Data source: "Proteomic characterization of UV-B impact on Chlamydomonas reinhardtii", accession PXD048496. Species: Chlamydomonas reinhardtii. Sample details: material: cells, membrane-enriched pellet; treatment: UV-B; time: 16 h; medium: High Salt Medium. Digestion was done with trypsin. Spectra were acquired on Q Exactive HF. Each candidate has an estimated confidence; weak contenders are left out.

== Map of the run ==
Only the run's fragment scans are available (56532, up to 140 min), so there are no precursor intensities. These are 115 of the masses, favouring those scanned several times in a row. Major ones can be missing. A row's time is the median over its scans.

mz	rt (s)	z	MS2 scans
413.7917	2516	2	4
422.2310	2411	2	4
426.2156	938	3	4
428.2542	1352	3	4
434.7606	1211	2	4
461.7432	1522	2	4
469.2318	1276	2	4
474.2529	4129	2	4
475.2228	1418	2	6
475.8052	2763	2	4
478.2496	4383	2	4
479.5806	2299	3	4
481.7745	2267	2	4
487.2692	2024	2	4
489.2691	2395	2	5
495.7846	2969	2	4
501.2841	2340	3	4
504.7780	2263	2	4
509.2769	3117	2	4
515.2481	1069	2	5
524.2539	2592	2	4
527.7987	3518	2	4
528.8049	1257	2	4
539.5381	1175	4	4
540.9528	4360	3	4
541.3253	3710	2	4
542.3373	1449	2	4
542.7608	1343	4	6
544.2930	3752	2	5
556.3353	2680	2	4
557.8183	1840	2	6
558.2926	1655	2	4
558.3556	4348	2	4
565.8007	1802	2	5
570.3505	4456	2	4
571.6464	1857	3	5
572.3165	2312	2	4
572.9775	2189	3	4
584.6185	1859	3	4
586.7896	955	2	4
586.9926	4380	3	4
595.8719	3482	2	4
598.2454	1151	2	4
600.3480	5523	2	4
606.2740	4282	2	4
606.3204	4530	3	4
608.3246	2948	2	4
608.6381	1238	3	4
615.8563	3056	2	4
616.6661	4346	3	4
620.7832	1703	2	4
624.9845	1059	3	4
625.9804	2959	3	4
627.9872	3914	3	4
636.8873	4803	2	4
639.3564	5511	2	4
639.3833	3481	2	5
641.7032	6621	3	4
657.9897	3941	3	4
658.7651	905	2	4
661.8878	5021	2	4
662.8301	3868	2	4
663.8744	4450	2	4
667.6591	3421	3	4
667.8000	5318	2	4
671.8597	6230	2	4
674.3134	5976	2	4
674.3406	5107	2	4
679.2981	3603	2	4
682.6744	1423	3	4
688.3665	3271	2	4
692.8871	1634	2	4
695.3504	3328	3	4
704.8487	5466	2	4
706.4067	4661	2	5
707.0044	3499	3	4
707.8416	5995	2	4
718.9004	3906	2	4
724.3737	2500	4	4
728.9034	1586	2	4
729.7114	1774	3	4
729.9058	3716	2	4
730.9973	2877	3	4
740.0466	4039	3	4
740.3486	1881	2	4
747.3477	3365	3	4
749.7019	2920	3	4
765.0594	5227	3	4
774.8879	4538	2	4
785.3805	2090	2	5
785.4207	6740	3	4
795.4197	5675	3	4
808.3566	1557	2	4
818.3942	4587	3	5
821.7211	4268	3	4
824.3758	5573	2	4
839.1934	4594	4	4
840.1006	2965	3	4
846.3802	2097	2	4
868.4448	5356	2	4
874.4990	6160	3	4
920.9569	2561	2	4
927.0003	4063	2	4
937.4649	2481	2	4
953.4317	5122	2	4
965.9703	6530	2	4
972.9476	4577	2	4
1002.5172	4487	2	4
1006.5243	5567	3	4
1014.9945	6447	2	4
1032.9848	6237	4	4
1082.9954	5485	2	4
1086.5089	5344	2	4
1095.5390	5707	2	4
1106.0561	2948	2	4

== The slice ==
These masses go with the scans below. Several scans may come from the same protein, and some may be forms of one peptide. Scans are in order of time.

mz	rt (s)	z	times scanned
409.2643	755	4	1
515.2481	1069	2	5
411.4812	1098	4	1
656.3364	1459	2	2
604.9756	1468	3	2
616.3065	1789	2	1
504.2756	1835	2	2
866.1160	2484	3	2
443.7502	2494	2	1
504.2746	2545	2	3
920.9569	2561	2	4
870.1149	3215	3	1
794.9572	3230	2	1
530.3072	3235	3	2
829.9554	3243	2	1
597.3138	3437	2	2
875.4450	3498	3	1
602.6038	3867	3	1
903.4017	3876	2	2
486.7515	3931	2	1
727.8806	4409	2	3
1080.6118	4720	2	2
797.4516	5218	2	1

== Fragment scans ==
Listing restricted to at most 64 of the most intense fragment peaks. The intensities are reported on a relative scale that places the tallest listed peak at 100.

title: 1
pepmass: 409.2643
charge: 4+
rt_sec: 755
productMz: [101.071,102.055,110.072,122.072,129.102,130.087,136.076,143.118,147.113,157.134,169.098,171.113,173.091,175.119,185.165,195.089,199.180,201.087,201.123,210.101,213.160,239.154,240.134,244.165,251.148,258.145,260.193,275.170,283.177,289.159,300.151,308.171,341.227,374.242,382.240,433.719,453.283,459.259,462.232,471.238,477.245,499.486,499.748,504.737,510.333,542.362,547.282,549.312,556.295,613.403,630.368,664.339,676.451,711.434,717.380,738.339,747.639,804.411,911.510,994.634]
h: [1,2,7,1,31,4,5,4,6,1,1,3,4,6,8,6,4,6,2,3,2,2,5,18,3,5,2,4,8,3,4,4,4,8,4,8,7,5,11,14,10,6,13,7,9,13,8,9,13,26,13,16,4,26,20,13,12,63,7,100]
Peak labels:
147.113,y1+ +K
244.165,y2+ +P
542.362,y5+ +GLK
613.403,y6+ +A
994.634,y10+
213.160,b2+ +IV
129.102,y1-H2O+
130.087,y1-NH3+
185.165,a2+
283.177,internal-KPG
453.283,internal-PGKVA
102.055,imm. E
Candidate: IVAEVKPGKVAGLKPK
Estimated confidence: probable, 90%
Source protein: Uncharacterized protein (CHLRE_01g002500v5, A0A2K3E4T1)

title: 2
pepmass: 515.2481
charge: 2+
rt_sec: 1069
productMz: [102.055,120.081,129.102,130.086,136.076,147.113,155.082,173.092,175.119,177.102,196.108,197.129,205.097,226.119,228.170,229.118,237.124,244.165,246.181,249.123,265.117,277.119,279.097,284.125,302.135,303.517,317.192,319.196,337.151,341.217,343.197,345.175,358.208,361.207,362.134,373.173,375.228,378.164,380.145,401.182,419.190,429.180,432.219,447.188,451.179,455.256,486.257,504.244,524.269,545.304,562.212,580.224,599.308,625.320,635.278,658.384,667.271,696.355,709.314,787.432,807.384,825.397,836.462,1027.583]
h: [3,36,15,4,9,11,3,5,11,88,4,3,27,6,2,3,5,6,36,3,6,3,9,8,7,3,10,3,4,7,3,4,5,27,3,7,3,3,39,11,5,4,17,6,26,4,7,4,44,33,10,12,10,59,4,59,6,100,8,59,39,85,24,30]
Peak labels:
147.113,y1+ +K
246.181,y2+ +V
361.207,y3+ +D
524.269,y4+ +Y
625.320,y5+ +T
696.355,y6+ +A
825.397,y7+ +E
205.097,b2+ +GF
129.102,y1-H2O+
130.086,y1-NH3+
228.170,y2-H2O+
343.197,y3-H2O+
807.384,y7-H2O+
177.102,a2+
155.082,internal-AT-H2O
173.092,internal-AT
237.124,internal-TY-CO
249.123,internal-FE-CO
265.117,internal-TY
277.119,internal-FE
279.097,internal-YD
284.125,internal-EAT-H2O
302.135,internal-EAT
362.134,internal-TYD-H2O
378.164,internal-YDV
380.145,internal-TYD
451.179,internal-ATYD
102.055,imm. E
120.081,imm. F
136.076,imm. Y
Candidate: GFEATYDVK
Estimated confidence: secure, 99%
Source protein: Uncharacterized protein (CHLRE_01g002500v5, A0A2K3E4T1)

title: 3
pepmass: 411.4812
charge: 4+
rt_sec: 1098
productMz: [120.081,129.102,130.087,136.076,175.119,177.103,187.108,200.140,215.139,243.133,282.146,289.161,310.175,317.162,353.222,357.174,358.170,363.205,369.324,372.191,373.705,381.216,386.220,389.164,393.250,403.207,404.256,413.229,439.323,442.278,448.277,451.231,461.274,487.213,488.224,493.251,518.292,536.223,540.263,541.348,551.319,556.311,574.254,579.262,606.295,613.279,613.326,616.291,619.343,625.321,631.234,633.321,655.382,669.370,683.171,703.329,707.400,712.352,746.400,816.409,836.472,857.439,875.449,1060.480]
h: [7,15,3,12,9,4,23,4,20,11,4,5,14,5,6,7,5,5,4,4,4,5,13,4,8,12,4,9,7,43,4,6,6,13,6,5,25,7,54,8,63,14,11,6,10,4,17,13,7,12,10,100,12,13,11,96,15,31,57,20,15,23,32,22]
Peak labels:
404.256,y3+ +KEK
461.274,y4+ +G
518.292,y5+ +G
633.321,y6+ +N(+0.98)
317.162,y6++
746.400,y7+ +L
373.705,y7++
875.449,y8+ +E
363.205,y10+++ +VI
200.140,b2+ +AK
556.311,b5+ +LDQ
655.382,b6+ +V
129.102,y1-H2O+
130.087,y1-NH3+
616.291,y6-NH3+
857.439,y8-H2O+
358.170,internal-N(+0.98)GGK
372.191,internal-GGKE
Candidate: AKLDQVIELN(+0.98)GGKEK
Estimated confidence: secure, 99%
Source protein: Uncharacterized protein (CHLRE_01g002500v5, A0A2K3E4T1)

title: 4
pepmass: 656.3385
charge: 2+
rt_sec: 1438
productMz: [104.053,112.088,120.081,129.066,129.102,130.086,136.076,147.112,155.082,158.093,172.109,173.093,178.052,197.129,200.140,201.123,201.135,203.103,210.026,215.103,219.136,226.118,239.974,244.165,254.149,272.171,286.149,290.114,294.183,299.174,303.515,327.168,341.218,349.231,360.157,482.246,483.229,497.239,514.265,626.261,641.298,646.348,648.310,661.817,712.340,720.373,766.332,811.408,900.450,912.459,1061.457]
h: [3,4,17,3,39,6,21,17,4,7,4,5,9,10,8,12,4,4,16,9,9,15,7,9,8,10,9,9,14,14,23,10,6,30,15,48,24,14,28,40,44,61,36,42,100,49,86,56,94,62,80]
Peak labels: no ion series assigned
Candidate: unknown

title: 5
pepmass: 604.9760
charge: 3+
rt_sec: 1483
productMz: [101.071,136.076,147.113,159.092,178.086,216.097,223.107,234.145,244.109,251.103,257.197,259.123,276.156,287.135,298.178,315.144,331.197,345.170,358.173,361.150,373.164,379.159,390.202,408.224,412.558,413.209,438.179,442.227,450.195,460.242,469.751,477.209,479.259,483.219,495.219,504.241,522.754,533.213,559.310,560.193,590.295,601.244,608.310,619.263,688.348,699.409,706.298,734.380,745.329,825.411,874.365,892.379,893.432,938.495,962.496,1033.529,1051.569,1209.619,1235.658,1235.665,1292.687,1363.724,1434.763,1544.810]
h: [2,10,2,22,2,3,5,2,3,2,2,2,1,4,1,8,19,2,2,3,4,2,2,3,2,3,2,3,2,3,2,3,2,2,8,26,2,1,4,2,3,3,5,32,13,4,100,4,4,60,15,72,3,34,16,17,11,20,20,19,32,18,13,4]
Peak labels:
147.113,y1+ +K
234.145,y2+ +S
331.197,y3+ +P
460.242,y4+ +E
559.310,y5+ +V
688.348,y6+ +E
825.411,y7+ +H
413.209,y7++
938.495,y8+ +I
469.751,y8++
1051.569,y9+ +L
1235.665,y11+ +PS
1292.687,y12+ +G
1363.724,y13+ +A
1434.763,y14+ +A
251.103,b2+ +YS
379.159,b3+ +Q
450.195,b4+ +A
442.227,y4-H2O+
1544.810,y15-H2O+
361.150,b3-H2O+
223.107,a2+
287.135,internal-SQA
298.178,internal-PSL
358.173,internal-SQAA
479.259,internal-IHEV
495.219,internal-HEVE
101.071,imm. Q
136.076,imm. Y
Candidate: YSQAAGPSLIHEVEPSK
Estimated confidence: secure, 99%
Source protein: Uncharacterized protein (CHLRE_01g002500v5, A0A2K3E4T1)

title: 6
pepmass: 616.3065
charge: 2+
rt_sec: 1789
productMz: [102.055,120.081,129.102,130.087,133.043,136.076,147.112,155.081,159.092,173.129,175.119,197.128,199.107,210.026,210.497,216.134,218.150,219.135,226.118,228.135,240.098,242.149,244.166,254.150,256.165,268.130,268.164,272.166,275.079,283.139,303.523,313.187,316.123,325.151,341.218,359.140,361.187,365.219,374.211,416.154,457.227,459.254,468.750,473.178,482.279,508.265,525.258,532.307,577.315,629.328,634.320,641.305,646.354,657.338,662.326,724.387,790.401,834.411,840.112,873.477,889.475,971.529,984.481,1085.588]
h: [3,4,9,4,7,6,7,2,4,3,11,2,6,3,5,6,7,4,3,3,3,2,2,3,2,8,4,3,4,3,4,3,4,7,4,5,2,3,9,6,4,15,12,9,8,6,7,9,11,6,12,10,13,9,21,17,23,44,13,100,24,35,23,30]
Peak labels:
147.112,y1+ +K
218.150,y2+ +A
532.307,y5+ +SNI
646.354,y6+ +N
873.477,y9+ +GGL
199.107,b2+ +(+27.99)-GL
359.140,b3+ +C(+57.02)
416.154,b4+ +G
473.178,b5+ +G
129.102,y1-H2O+
130.087,y1-NH3+
629.328,y6-NH3+
228.135,internal-GGL
275.079,internal-C(+57.02)GG
316.123,internal-NSN
133.043,imm. C(cam)
Candidate: (+27.99)-GLC(+57.02)GGLNSNIAK
Estimated confidence: probable, 90%
Source protein: F-ATPase gamma subunit (CHLRE_15g635850v5, A0A2K3CWG2)

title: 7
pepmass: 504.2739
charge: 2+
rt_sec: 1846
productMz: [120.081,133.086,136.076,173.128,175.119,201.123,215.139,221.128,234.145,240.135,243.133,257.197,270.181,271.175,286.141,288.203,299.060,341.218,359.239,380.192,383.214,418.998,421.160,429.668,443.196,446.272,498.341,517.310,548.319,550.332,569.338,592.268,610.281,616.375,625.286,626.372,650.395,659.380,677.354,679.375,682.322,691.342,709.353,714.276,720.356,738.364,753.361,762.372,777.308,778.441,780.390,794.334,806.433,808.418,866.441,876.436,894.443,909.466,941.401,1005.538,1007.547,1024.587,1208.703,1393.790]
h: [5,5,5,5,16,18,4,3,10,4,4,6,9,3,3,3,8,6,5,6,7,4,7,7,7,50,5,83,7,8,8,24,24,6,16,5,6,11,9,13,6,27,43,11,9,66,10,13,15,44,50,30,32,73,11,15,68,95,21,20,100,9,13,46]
Peak labels:
234.145,y2+ +SK
625.286,y5+ +EFD
738.364,y6+ +L
894.443,y7+ +K(+27.99)
270.181,b2+ +LK(+27.99)
659.380,b5+ +LEF
720.356,y6-H2O+
876.436,y7-H2O+
120.081,imm. F
Candidate: LK(+27.99)LEFDSK
Estimated confidence: favoured, 80%
Runners-up: (+27.99)-LKLEFDSK (outside chance, 10%)
Source protein: Uncharacterized protein (CHLRE_01g002500v5, A0A2K3E4T1)

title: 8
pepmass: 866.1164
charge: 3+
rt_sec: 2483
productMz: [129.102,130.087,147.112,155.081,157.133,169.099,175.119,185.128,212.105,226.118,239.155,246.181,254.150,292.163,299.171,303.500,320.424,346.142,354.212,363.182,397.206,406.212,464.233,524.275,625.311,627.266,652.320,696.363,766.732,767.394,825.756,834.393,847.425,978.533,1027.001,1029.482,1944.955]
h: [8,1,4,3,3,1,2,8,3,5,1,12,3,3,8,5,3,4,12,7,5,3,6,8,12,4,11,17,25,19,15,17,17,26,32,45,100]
Peak labels:
147.112,y1+ +K
246.181,y2+ +V
1029.482,y9+
1944.955,y17+
185.128,b2+ +LA
299.171,b3+ +N
129.102,y1-H2O+
130.087,y1-NH3+
157.133,a2+
155.081,internal-PG
226.118,internal-PGA
292.163,internal-YK
354.212,internal-PGAK
397.206,internal-PGIE
Candidate: LANPGAKPGIEVEYKGFEATYDVK
Estimated confidence: probable, 90%
Source protein: Uncharacterized protein (CHLRE_01g002500v5, A0A2K3E4T1)

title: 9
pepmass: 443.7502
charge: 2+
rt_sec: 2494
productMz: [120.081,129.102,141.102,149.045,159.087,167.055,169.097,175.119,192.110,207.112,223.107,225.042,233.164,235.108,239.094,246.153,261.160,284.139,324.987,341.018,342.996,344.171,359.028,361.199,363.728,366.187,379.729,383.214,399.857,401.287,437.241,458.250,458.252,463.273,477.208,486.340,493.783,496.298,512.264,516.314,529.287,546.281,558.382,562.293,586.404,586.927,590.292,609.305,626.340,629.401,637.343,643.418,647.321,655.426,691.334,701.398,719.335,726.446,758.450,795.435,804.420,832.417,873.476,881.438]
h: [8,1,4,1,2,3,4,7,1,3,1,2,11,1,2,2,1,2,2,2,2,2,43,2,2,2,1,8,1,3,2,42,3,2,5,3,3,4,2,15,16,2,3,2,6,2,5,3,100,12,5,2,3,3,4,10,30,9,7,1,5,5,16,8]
Peak labels:
175.119,y1+ +R
361.199,y2+ +W
458.252,y3+ +P
529.287,y4+ +A
626.340,y5+ +P
261.160,b2+ +FL
344.171,y2-NH3+
512.264,y4-NH3+
233.164,a2+
120.081,imm. F
Candidate: FLPAPWR
Estimated confidence: secure, 98%
Source protein: Zeta-carotene desaturase (CHLRE_07g314150v5, A8I647)

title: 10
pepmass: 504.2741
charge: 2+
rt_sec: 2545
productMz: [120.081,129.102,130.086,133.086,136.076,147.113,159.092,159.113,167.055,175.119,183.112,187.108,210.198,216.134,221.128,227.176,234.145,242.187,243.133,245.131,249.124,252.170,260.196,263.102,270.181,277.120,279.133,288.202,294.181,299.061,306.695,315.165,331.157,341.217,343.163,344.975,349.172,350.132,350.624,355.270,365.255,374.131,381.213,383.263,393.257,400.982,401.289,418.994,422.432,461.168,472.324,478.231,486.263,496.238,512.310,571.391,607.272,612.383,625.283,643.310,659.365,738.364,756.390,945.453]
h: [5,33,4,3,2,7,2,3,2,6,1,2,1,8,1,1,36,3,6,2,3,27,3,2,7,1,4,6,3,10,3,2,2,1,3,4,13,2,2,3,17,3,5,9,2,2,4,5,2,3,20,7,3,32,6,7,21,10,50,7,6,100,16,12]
Peak labels:
147.113,y1+ +K
234.145,y2+ +S
349.172,y3+ +D
496.238,y4+ +F
625.283,y5+ +E
738.364,y6+ +L
270.181,b2+ +(+27.99)-LK
383.263,b3+ +L
512.310,b4+ +E
659.365,b5+ +F
129.102,y1-H2O+
130.086,y1-NH3+
216.134,y2-H2O+
331.157,y3-H2O+
478.231,y4-H2O+
607.272,y5-H2O+
252.170,b2-H2O+
365.255,b3-H2O+
756.390,b6-H2O+
242.187,a2+
355.270,a3+
243.133,internal-LE
249.124,internal-EF-CO
263.102,internal-FD
277.120,internal-EF
350.132,internal-FDS
120.081,imm. F
Candidate: (+27.99)-LKLEFDSK
Estimated confidence: probable, 90%
Source protein: Uncharacterized protein (CHLRE_01g002500v5, A0A2K3E4T1)

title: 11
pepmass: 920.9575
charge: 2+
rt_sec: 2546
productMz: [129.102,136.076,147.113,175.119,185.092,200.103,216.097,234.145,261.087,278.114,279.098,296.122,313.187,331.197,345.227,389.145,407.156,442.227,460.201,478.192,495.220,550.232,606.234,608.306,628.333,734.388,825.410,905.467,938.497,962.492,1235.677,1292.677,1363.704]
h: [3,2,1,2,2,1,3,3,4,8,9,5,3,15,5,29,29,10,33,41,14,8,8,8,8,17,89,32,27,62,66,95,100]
Relative to scan 5, this peptide measures about 27.99 Da heavier. Recurring here: scan 5's y1+, y2+, y3+, y7+, y8+ and y12+. Moved by the same mass: that scan's b2+ to 279.098, b3+ to 407.156, b4+ to 478.192.
Peak labels:
147.113,y1+ +K
234.145,y2+ +S
331.197,y3+ +P
825.410,y7+
938.497,y8+ +I
1292.677,y12+
279.098,b2+ +(+27.99)-YS
407.156,b3+ +Q
478.192,b4+ +A
129.102,y1-H2O+
313.187,y3-H2O+
442.227,y4-H2O+
261.087,b2-H2O+
389.145,b3-H2O+
185.092,internal-PS
200.103,internal-QA
216.097,internal-SQ
495.220,internal-HEVE
136.076,imm. Y
Candidate: (+27.99)-YSQAAGPSLIHEVEPSK
Estimated confidence: probable, 85%
Source protein: Uncharacterized protein (CHLRE_01g002500v5, A0A2K3E4T1)

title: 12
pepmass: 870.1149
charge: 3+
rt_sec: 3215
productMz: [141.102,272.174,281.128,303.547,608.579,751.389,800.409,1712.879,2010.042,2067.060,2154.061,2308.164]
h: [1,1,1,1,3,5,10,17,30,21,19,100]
Peak labels:
800.409,y17++
1712.879,y18+ +L
2010.042,y21+ +PAE
2067.060,y22+ +G
2154.061,y23+ +S
2308.164,y25+ +GP
272.174,a2+
Candidate: LWGPSGPAELDLSRPAATAAASANAGR as its M+1 isotope
Estimated confidence: uncertain, 60%
Source protein: Major facilitator superfamily (MFS) profile domain-containing protein (CHLRE_03g206800v5, A8IX73), if the peptide is right

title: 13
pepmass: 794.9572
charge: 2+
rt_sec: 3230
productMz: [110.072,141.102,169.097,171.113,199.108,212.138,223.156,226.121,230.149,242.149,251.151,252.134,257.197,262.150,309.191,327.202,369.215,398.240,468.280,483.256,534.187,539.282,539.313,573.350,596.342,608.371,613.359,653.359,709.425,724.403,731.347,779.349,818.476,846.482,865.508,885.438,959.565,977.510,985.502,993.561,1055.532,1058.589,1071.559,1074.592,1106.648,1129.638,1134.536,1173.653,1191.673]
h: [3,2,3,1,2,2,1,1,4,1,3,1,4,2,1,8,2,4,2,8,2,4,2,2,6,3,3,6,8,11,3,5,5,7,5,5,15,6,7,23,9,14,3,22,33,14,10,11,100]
Peak labels:
483.256,y4+
724.403,y7+ +AGL
1191.673,y12+
169.097,b2+ +AP
398.240,b4+ +TK
596.342,b6+ +PT
653.359,b7+ +G
865.508,b9+ +IV
993.561,b11+ +AG
1106.648,b12+ +L
1173.653,y12-H2O+
252.134,b3-H2O+
613.359,b13-H2O++
141.102,a2+
242.149,a3+
171.113,internal-GI
199.108,internal-PT
212.138,internal-TK-H2O
223.156,internal-LH-CO
230.149,internal-TK
251.151,internal-LH
309.191,internal-PTK-H2O
327.202,internal-PTK
369.215,internal-PTGI
468.280,internal-PTGIV
110.072,imm. H
Candidate: APTKPTGIVAGLHLDV
Estimated confidence: probable, 90%
Source protein: Uncharacterized protein (CHLRE_01g002500v5, A0A2K3E4T1)

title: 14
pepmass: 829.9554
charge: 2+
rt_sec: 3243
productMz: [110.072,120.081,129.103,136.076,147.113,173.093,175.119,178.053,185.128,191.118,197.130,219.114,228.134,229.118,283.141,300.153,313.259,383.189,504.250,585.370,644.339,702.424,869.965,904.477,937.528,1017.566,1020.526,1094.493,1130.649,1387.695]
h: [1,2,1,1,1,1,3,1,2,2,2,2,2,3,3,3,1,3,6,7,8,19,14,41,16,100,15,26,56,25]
Peak labels:
147.113,y1+ +K
702.424,y6+
904.477,y8+ +SD
1017.566,y9+ +L
1130.649,y10+ +L
229.118,b2+ +LD
300.153,b3+ +A
129.103,y1-H2O+
383.189,b4-H2O+
173.093,internal-AT
228.134,internal-NL
Candidate: LDATQLLSDTANLRK
Estimated confidence: secure, 99%
Source protein: FAS1 domain-containing protein (CHLRE_12g492600v5, A8JDR9)

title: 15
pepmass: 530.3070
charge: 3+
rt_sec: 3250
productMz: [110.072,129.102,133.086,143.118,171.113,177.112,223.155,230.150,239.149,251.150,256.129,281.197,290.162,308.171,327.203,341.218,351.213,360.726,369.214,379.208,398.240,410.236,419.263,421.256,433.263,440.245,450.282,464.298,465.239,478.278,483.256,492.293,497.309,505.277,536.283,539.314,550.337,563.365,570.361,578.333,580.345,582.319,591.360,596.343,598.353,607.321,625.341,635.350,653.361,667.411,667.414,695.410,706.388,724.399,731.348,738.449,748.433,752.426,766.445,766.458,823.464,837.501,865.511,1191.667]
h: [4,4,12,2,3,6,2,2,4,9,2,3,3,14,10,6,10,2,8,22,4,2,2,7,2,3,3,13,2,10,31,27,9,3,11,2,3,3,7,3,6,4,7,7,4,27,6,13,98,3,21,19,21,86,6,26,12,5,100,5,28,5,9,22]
The same neutral mass as scan 13, at another charge and at about the same time. Recurring here: that scan's b4+, b6+, b7+, b9+, y4+, y7+ and y12+.
Peak labels:
483.256,y4+
724.399,y7+ +AGL
823.464,y8+ +V
1191.667,y12+
398.240,b4+
596.343,b6+ +PT
653.361,b7+ +G
766.445,b8+ +I
865.511,b9+ +V
433.263,b9++
465.239,y4-H2O+
706.388,y7-H2O+
239.149,b5-H2O++
578.333,b6-H2O+
290.162,b6-NH3++
635.350,b7-H2O+
748.433,b8-H2O+
738.449,a8+
143.118,internal-GI-CO
171.113,internal-GI
223.155,internal-LH-CO
230.150,internal-TK
251.150,internal-LH
256.129,internal-PTG
308.171,internal-GLH
327.203,internal-PTK
341.218,internal-GIVA
369.214,internal-PTGI
379.208,internal-AGLH
421.256,internal-GLHL
539.314,internal-PTGIVA
110.072,imm. H
Candidate: APTKPTGIVAGLHLDV
Estimated confidence: probable, 90%
Source protein: Uncharacterized protein (CHLRE_01g002500v5, A0A2K3E4T1)

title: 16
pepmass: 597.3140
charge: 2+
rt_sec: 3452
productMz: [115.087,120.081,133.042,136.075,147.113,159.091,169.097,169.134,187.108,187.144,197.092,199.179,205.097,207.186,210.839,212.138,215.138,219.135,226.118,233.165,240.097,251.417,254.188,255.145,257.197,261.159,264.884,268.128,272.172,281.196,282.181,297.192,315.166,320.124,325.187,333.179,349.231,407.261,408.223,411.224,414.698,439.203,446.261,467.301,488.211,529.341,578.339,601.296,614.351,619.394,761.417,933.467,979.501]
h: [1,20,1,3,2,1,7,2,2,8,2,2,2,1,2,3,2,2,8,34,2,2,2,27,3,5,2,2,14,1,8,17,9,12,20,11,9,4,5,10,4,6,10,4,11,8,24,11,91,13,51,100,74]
Peak labels:
147.113,y1+ +K
333.179,y3+ +EG
446.261,y4+ +I
614.351,y6+ +PA
761.417,y7+ +F
933.467,y9+ +GD
261.159,b2+ +LF
187.108,y2-NH3+
315.166,y3-H2O+
233.165,a2+
169.097,internal-PA
205.097,internal-FG
282.181,internal-PAI
320.124,internal-FGD
411.224,internal-PAIE
120.081,imm. F
Candidate: LFGDFPAIEGK
Estimated confidence: secure, 99%
Source protein: F-ATPase gamma subunit (CHLRE_15g635850v5, A0A2K3CWG2)

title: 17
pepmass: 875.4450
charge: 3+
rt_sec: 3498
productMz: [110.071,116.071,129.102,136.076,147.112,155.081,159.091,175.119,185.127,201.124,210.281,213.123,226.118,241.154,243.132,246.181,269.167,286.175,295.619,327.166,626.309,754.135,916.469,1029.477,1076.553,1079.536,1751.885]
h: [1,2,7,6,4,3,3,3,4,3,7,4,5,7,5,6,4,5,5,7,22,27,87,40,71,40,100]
Peak labels:
147.112,y1+ +K
246.181,y2+ +V
1029.477,y9+
213.123,b2+ +(+27.99)-LA
327.166,b3+ +N
129.102,y1-H2O+
185.127,a2+
226.118,internal-PGA
136.076,imm. Y
Candidate: (+27.99)-LANPGAKPGIEVEYKGFEATYDVK
Estimated confidence: outside chance, 35%
Source protein: Uncharacterized protein (CHLRE_01g002500v5, A0A2K3E4T1), if the peptide is right

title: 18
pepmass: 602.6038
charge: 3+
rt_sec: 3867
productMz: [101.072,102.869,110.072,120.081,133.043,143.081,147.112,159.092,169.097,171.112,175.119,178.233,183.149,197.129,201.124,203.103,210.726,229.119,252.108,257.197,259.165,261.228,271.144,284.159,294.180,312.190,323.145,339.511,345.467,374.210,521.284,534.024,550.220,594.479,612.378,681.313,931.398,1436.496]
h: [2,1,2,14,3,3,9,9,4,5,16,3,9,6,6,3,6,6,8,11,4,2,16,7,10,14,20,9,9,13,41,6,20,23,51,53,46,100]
Peak labels:
175.119,y1+ +R
374.210,y3+ +QA
521.284,y4+ +F
681.313,y5+ +C(+57.02)
931.398,y7+ +SY
550.220,b4+
101.072,imm. Q
120.081,imm. F
133.043,imm. C(cam)
159.092,imm. W
Candidate: FSWEVEPSYC(+57.02)FQAR
Estimated confidence: probable, 90%
Source protein: Uncharacterized protein (CHLRE_01g002500v5, A0A2K3E4T1)

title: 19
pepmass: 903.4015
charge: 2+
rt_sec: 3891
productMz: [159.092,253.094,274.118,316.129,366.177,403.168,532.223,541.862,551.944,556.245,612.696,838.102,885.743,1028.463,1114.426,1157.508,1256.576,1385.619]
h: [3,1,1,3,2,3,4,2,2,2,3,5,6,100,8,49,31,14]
Peak labels:
1028.463,y8+
1157.508,y9+ +E
1256.576,y10+ +V
1385.619,y11+ +E
532.223,b4-H2O+
274.118,internal-SW
316.129,internal-WE
159.092,imm. W
Candidate: FSWEVEPSYC(+57.02)FQAR
Estimated confidence: probable, 90%
Source protein: Uncharacterized protein (CHLRE_01g002500v5, A0A2K3E4T1)

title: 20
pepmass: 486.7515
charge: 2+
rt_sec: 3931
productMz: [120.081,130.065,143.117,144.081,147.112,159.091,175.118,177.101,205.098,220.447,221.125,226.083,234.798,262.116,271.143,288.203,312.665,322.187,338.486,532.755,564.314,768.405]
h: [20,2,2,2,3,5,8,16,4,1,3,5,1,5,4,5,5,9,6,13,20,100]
Peak labels:
175.118,y1+ +R
322.187,y2+ +F
564.314,y4+ +IE
768.405,y6+ +GF
205.098,b2+ +GF
262.116,b3+ +G
177.101,a2+
120.081,imm. F
Candidate: GFGFIEFR
Estimated confidence: secure, 99%
Source protein: RRM domain-containing protein (CHLRE_13g573650v5, A0A2K3CZX1)

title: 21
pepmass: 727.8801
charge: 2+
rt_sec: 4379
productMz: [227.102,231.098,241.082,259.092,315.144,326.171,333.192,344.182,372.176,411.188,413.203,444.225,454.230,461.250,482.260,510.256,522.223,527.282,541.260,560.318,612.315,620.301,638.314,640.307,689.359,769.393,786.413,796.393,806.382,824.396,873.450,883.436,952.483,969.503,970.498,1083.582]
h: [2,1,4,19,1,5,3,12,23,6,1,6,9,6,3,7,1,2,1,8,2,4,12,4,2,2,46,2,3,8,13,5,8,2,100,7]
Peak labels:
333.192,y2+ +WK
461.250,y3+ +Q
560.318,y4+ +V
689.359,y5+ +E
786.413,y6+ +P
873.450,y7+ +S
970.498,y8+ +P
1083.582,y9+ +L
259.092,b2+ +(+27.99)-TE
372.176,b3+ +L
444.225,y3-NH3+
769.393,y6-NH3+
952.483,y8-H2O+
241.082,b2-H2O+
231.098,a2+
344.182,a3+
227.102,internal-PE
315.144,internal-QW
326.171,internal-PEV
411.188,internal-PSPE
413.203,internal-SPEV
454.230,internal-PEVQ
510.256,internal-PSPEV
638.314,internal-PSPEVQ
640.307,internal-PEVQW
Candidate: (+27.99)-TELLPSPEVQWK
Estimated confidence: probable, 90%
Source protein: Uncharacterized protein (CHLRE_01g002500v5, A0A2K3E4T1)

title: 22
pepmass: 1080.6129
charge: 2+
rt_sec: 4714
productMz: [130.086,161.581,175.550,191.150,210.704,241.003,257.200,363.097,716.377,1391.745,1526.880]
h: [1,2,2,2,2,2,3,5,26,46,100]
Peak labels:
716.377,y6+
1526.880,y14+
130.086,y1-NH3+
Candidate: SAISFKPTLATILTPETLEK
Estimated confidence: uncertain, 60%
Source protein: F-ATPase gamma subunit (CHLRE_15g635850v5, A0A2K3CWG2), if the peptide is right

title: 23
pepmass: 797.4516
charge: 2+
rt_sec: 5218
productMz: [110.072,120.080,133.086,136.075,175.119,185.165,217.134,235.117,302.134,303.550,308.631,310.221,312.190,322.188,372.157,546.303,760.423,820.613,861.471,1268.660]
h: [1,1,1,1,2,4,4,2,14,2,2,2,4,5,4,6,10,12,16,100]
Peak labels:
175.119,y1+ +R
546.303,y6+
760.423,y8+ +TI
861.471,y9+ +T
1268.660,y12+ +PFY
185.165,a2+
120.080,imm. F
136.075,imm. Y
Candidate: VLIPFYTTIASAAAR
Estimated confidence: probable, 90%
Source protein: FAS1 domain-containing protein (CHLRE_12g492600v5, A8JDR9)

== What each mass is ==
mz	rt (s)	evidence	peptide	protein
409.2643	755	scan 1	IVAEVKPGKVAGLKPK	Uncharacterized protein (A0A2K3E4T1)
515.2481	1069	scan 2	GFEATYDVK	Uncharacterized protein (A0A2K3E4T1)
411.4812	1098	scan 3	AKLDQVIELN(+0.98)GGKEK	Uncharacterized protein (A0A2K3E4T1)
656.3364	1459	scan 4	unknown	-
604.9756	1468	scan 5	YSQAAGPSLIHEVEPSK	Uncharacterized protein (A0A2K3E4T1)
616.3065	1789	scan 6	(+27.99)-GLC(+57.02)GGLNSNIAK	F-ATPase gamma subunit (A0A2K3CWG2)
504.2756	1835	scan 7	LK(+27.99)LEFDSK (site uncertain)	Uncharacterized protein (A0A2K3E4T1)
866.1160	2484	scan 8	LANPGAKPGIEVEYKGFEATYDVK	Uncharacterized protein (A0A2K3E4T1)
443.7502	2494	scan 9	FLPAPWR	Zeta-carotene desaturase (A8I647)
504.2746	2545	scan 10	(+27.99)-LKLEFDSK	Uncharacterized protein (A0A2K3E4T1)
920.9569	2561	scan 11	(+27.99)-YSQAAGPSLIHEVEPSK	Uncharacterized protein (A0A2K3E4T1)
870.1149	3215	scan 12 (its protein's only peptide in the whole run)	LWGPSGPAELDLSRPAATAAASANAGR as its M+1 isotope (uncertain)	Major facilitator superfamily (MFS) profile domain-containing protein (A8IX73), if the peptide is right (rests on one peptide)
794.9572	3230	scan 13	APTKPTGIVAGLHLDV	Uncharacterized protein (A0A2K3E4T1)
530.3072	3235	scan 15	APTKPTGIVAGLHLDV	Uncharacterized protein (A0A2K3E4T1)
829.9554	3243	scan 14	LDATQLLSDTANLRK	FAS1 domain-containing protein (A8JDR9)
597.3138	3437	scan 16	LFGDFPAIEGK	F-ATPase gamma subunit (A0A2K3CWG2)
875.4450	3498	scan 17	(+27.99)-LANPGAKPGIEVEYKGFEATYDVK (only a guess)	Uncharacterized protein (A0A2K3E4T1), if the peptide is right
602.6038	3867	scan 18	FSWEVEPSYC(+57.02)FQAR	Uncharacterized protein (A0A2K3E4T1)
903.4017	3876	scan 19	FSWEVEPSYC(+57.02)FQAR	Uncharacterized protein (A0A2K3E4T1)
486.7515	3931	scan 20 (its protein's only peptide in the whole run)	GFGFIEFR	RRM domain-containing protein (A0A2K3CZX1) (rests on one peptide)
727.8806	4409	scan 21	(+27.99)-TELLPSPEVQWK	Uncharacterized protein (A0A2K3E4T1)
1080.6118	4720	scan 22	SAISFKPTLATILTPETLEK (uncertain)	F-ATPase gamma subunit (A0A2K3CWG2), if the peptide is right
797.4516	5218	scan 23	VLIPFYTTIASAAAR	FAS1 domain-containing protein (A8JDR9)

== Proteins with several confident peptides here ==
- Scans 1, 2, 3, 5, 7, 8, 10, 11, 13, 15, 18, 19 and 21: 9 peptides of Uncharacterized protein (CHLRE_01g002500v5, A0A2K3E4T1). These scans cover residues 35-58, 86-97, 106-119, 121-143, 169-185, 202-217 and 228-243 of its 243 residues. Scan 17 may belong here too.
- Scans 6 and 16: 2 peptides of F-ATPase gamma subunit (CHLRE_15g635850v5, A0A2K3CWG2). These scans cover residues 95-105 and 117-128 of its 343 residues. Scan 22 may belong here too.
- Scans 14 and 23: 2 peptides of FAS1 domain-containing protein (CHLRE_12g492600v5, A8JDR9). These scans cover residues 166-180 and 377-391 of its 521 residues.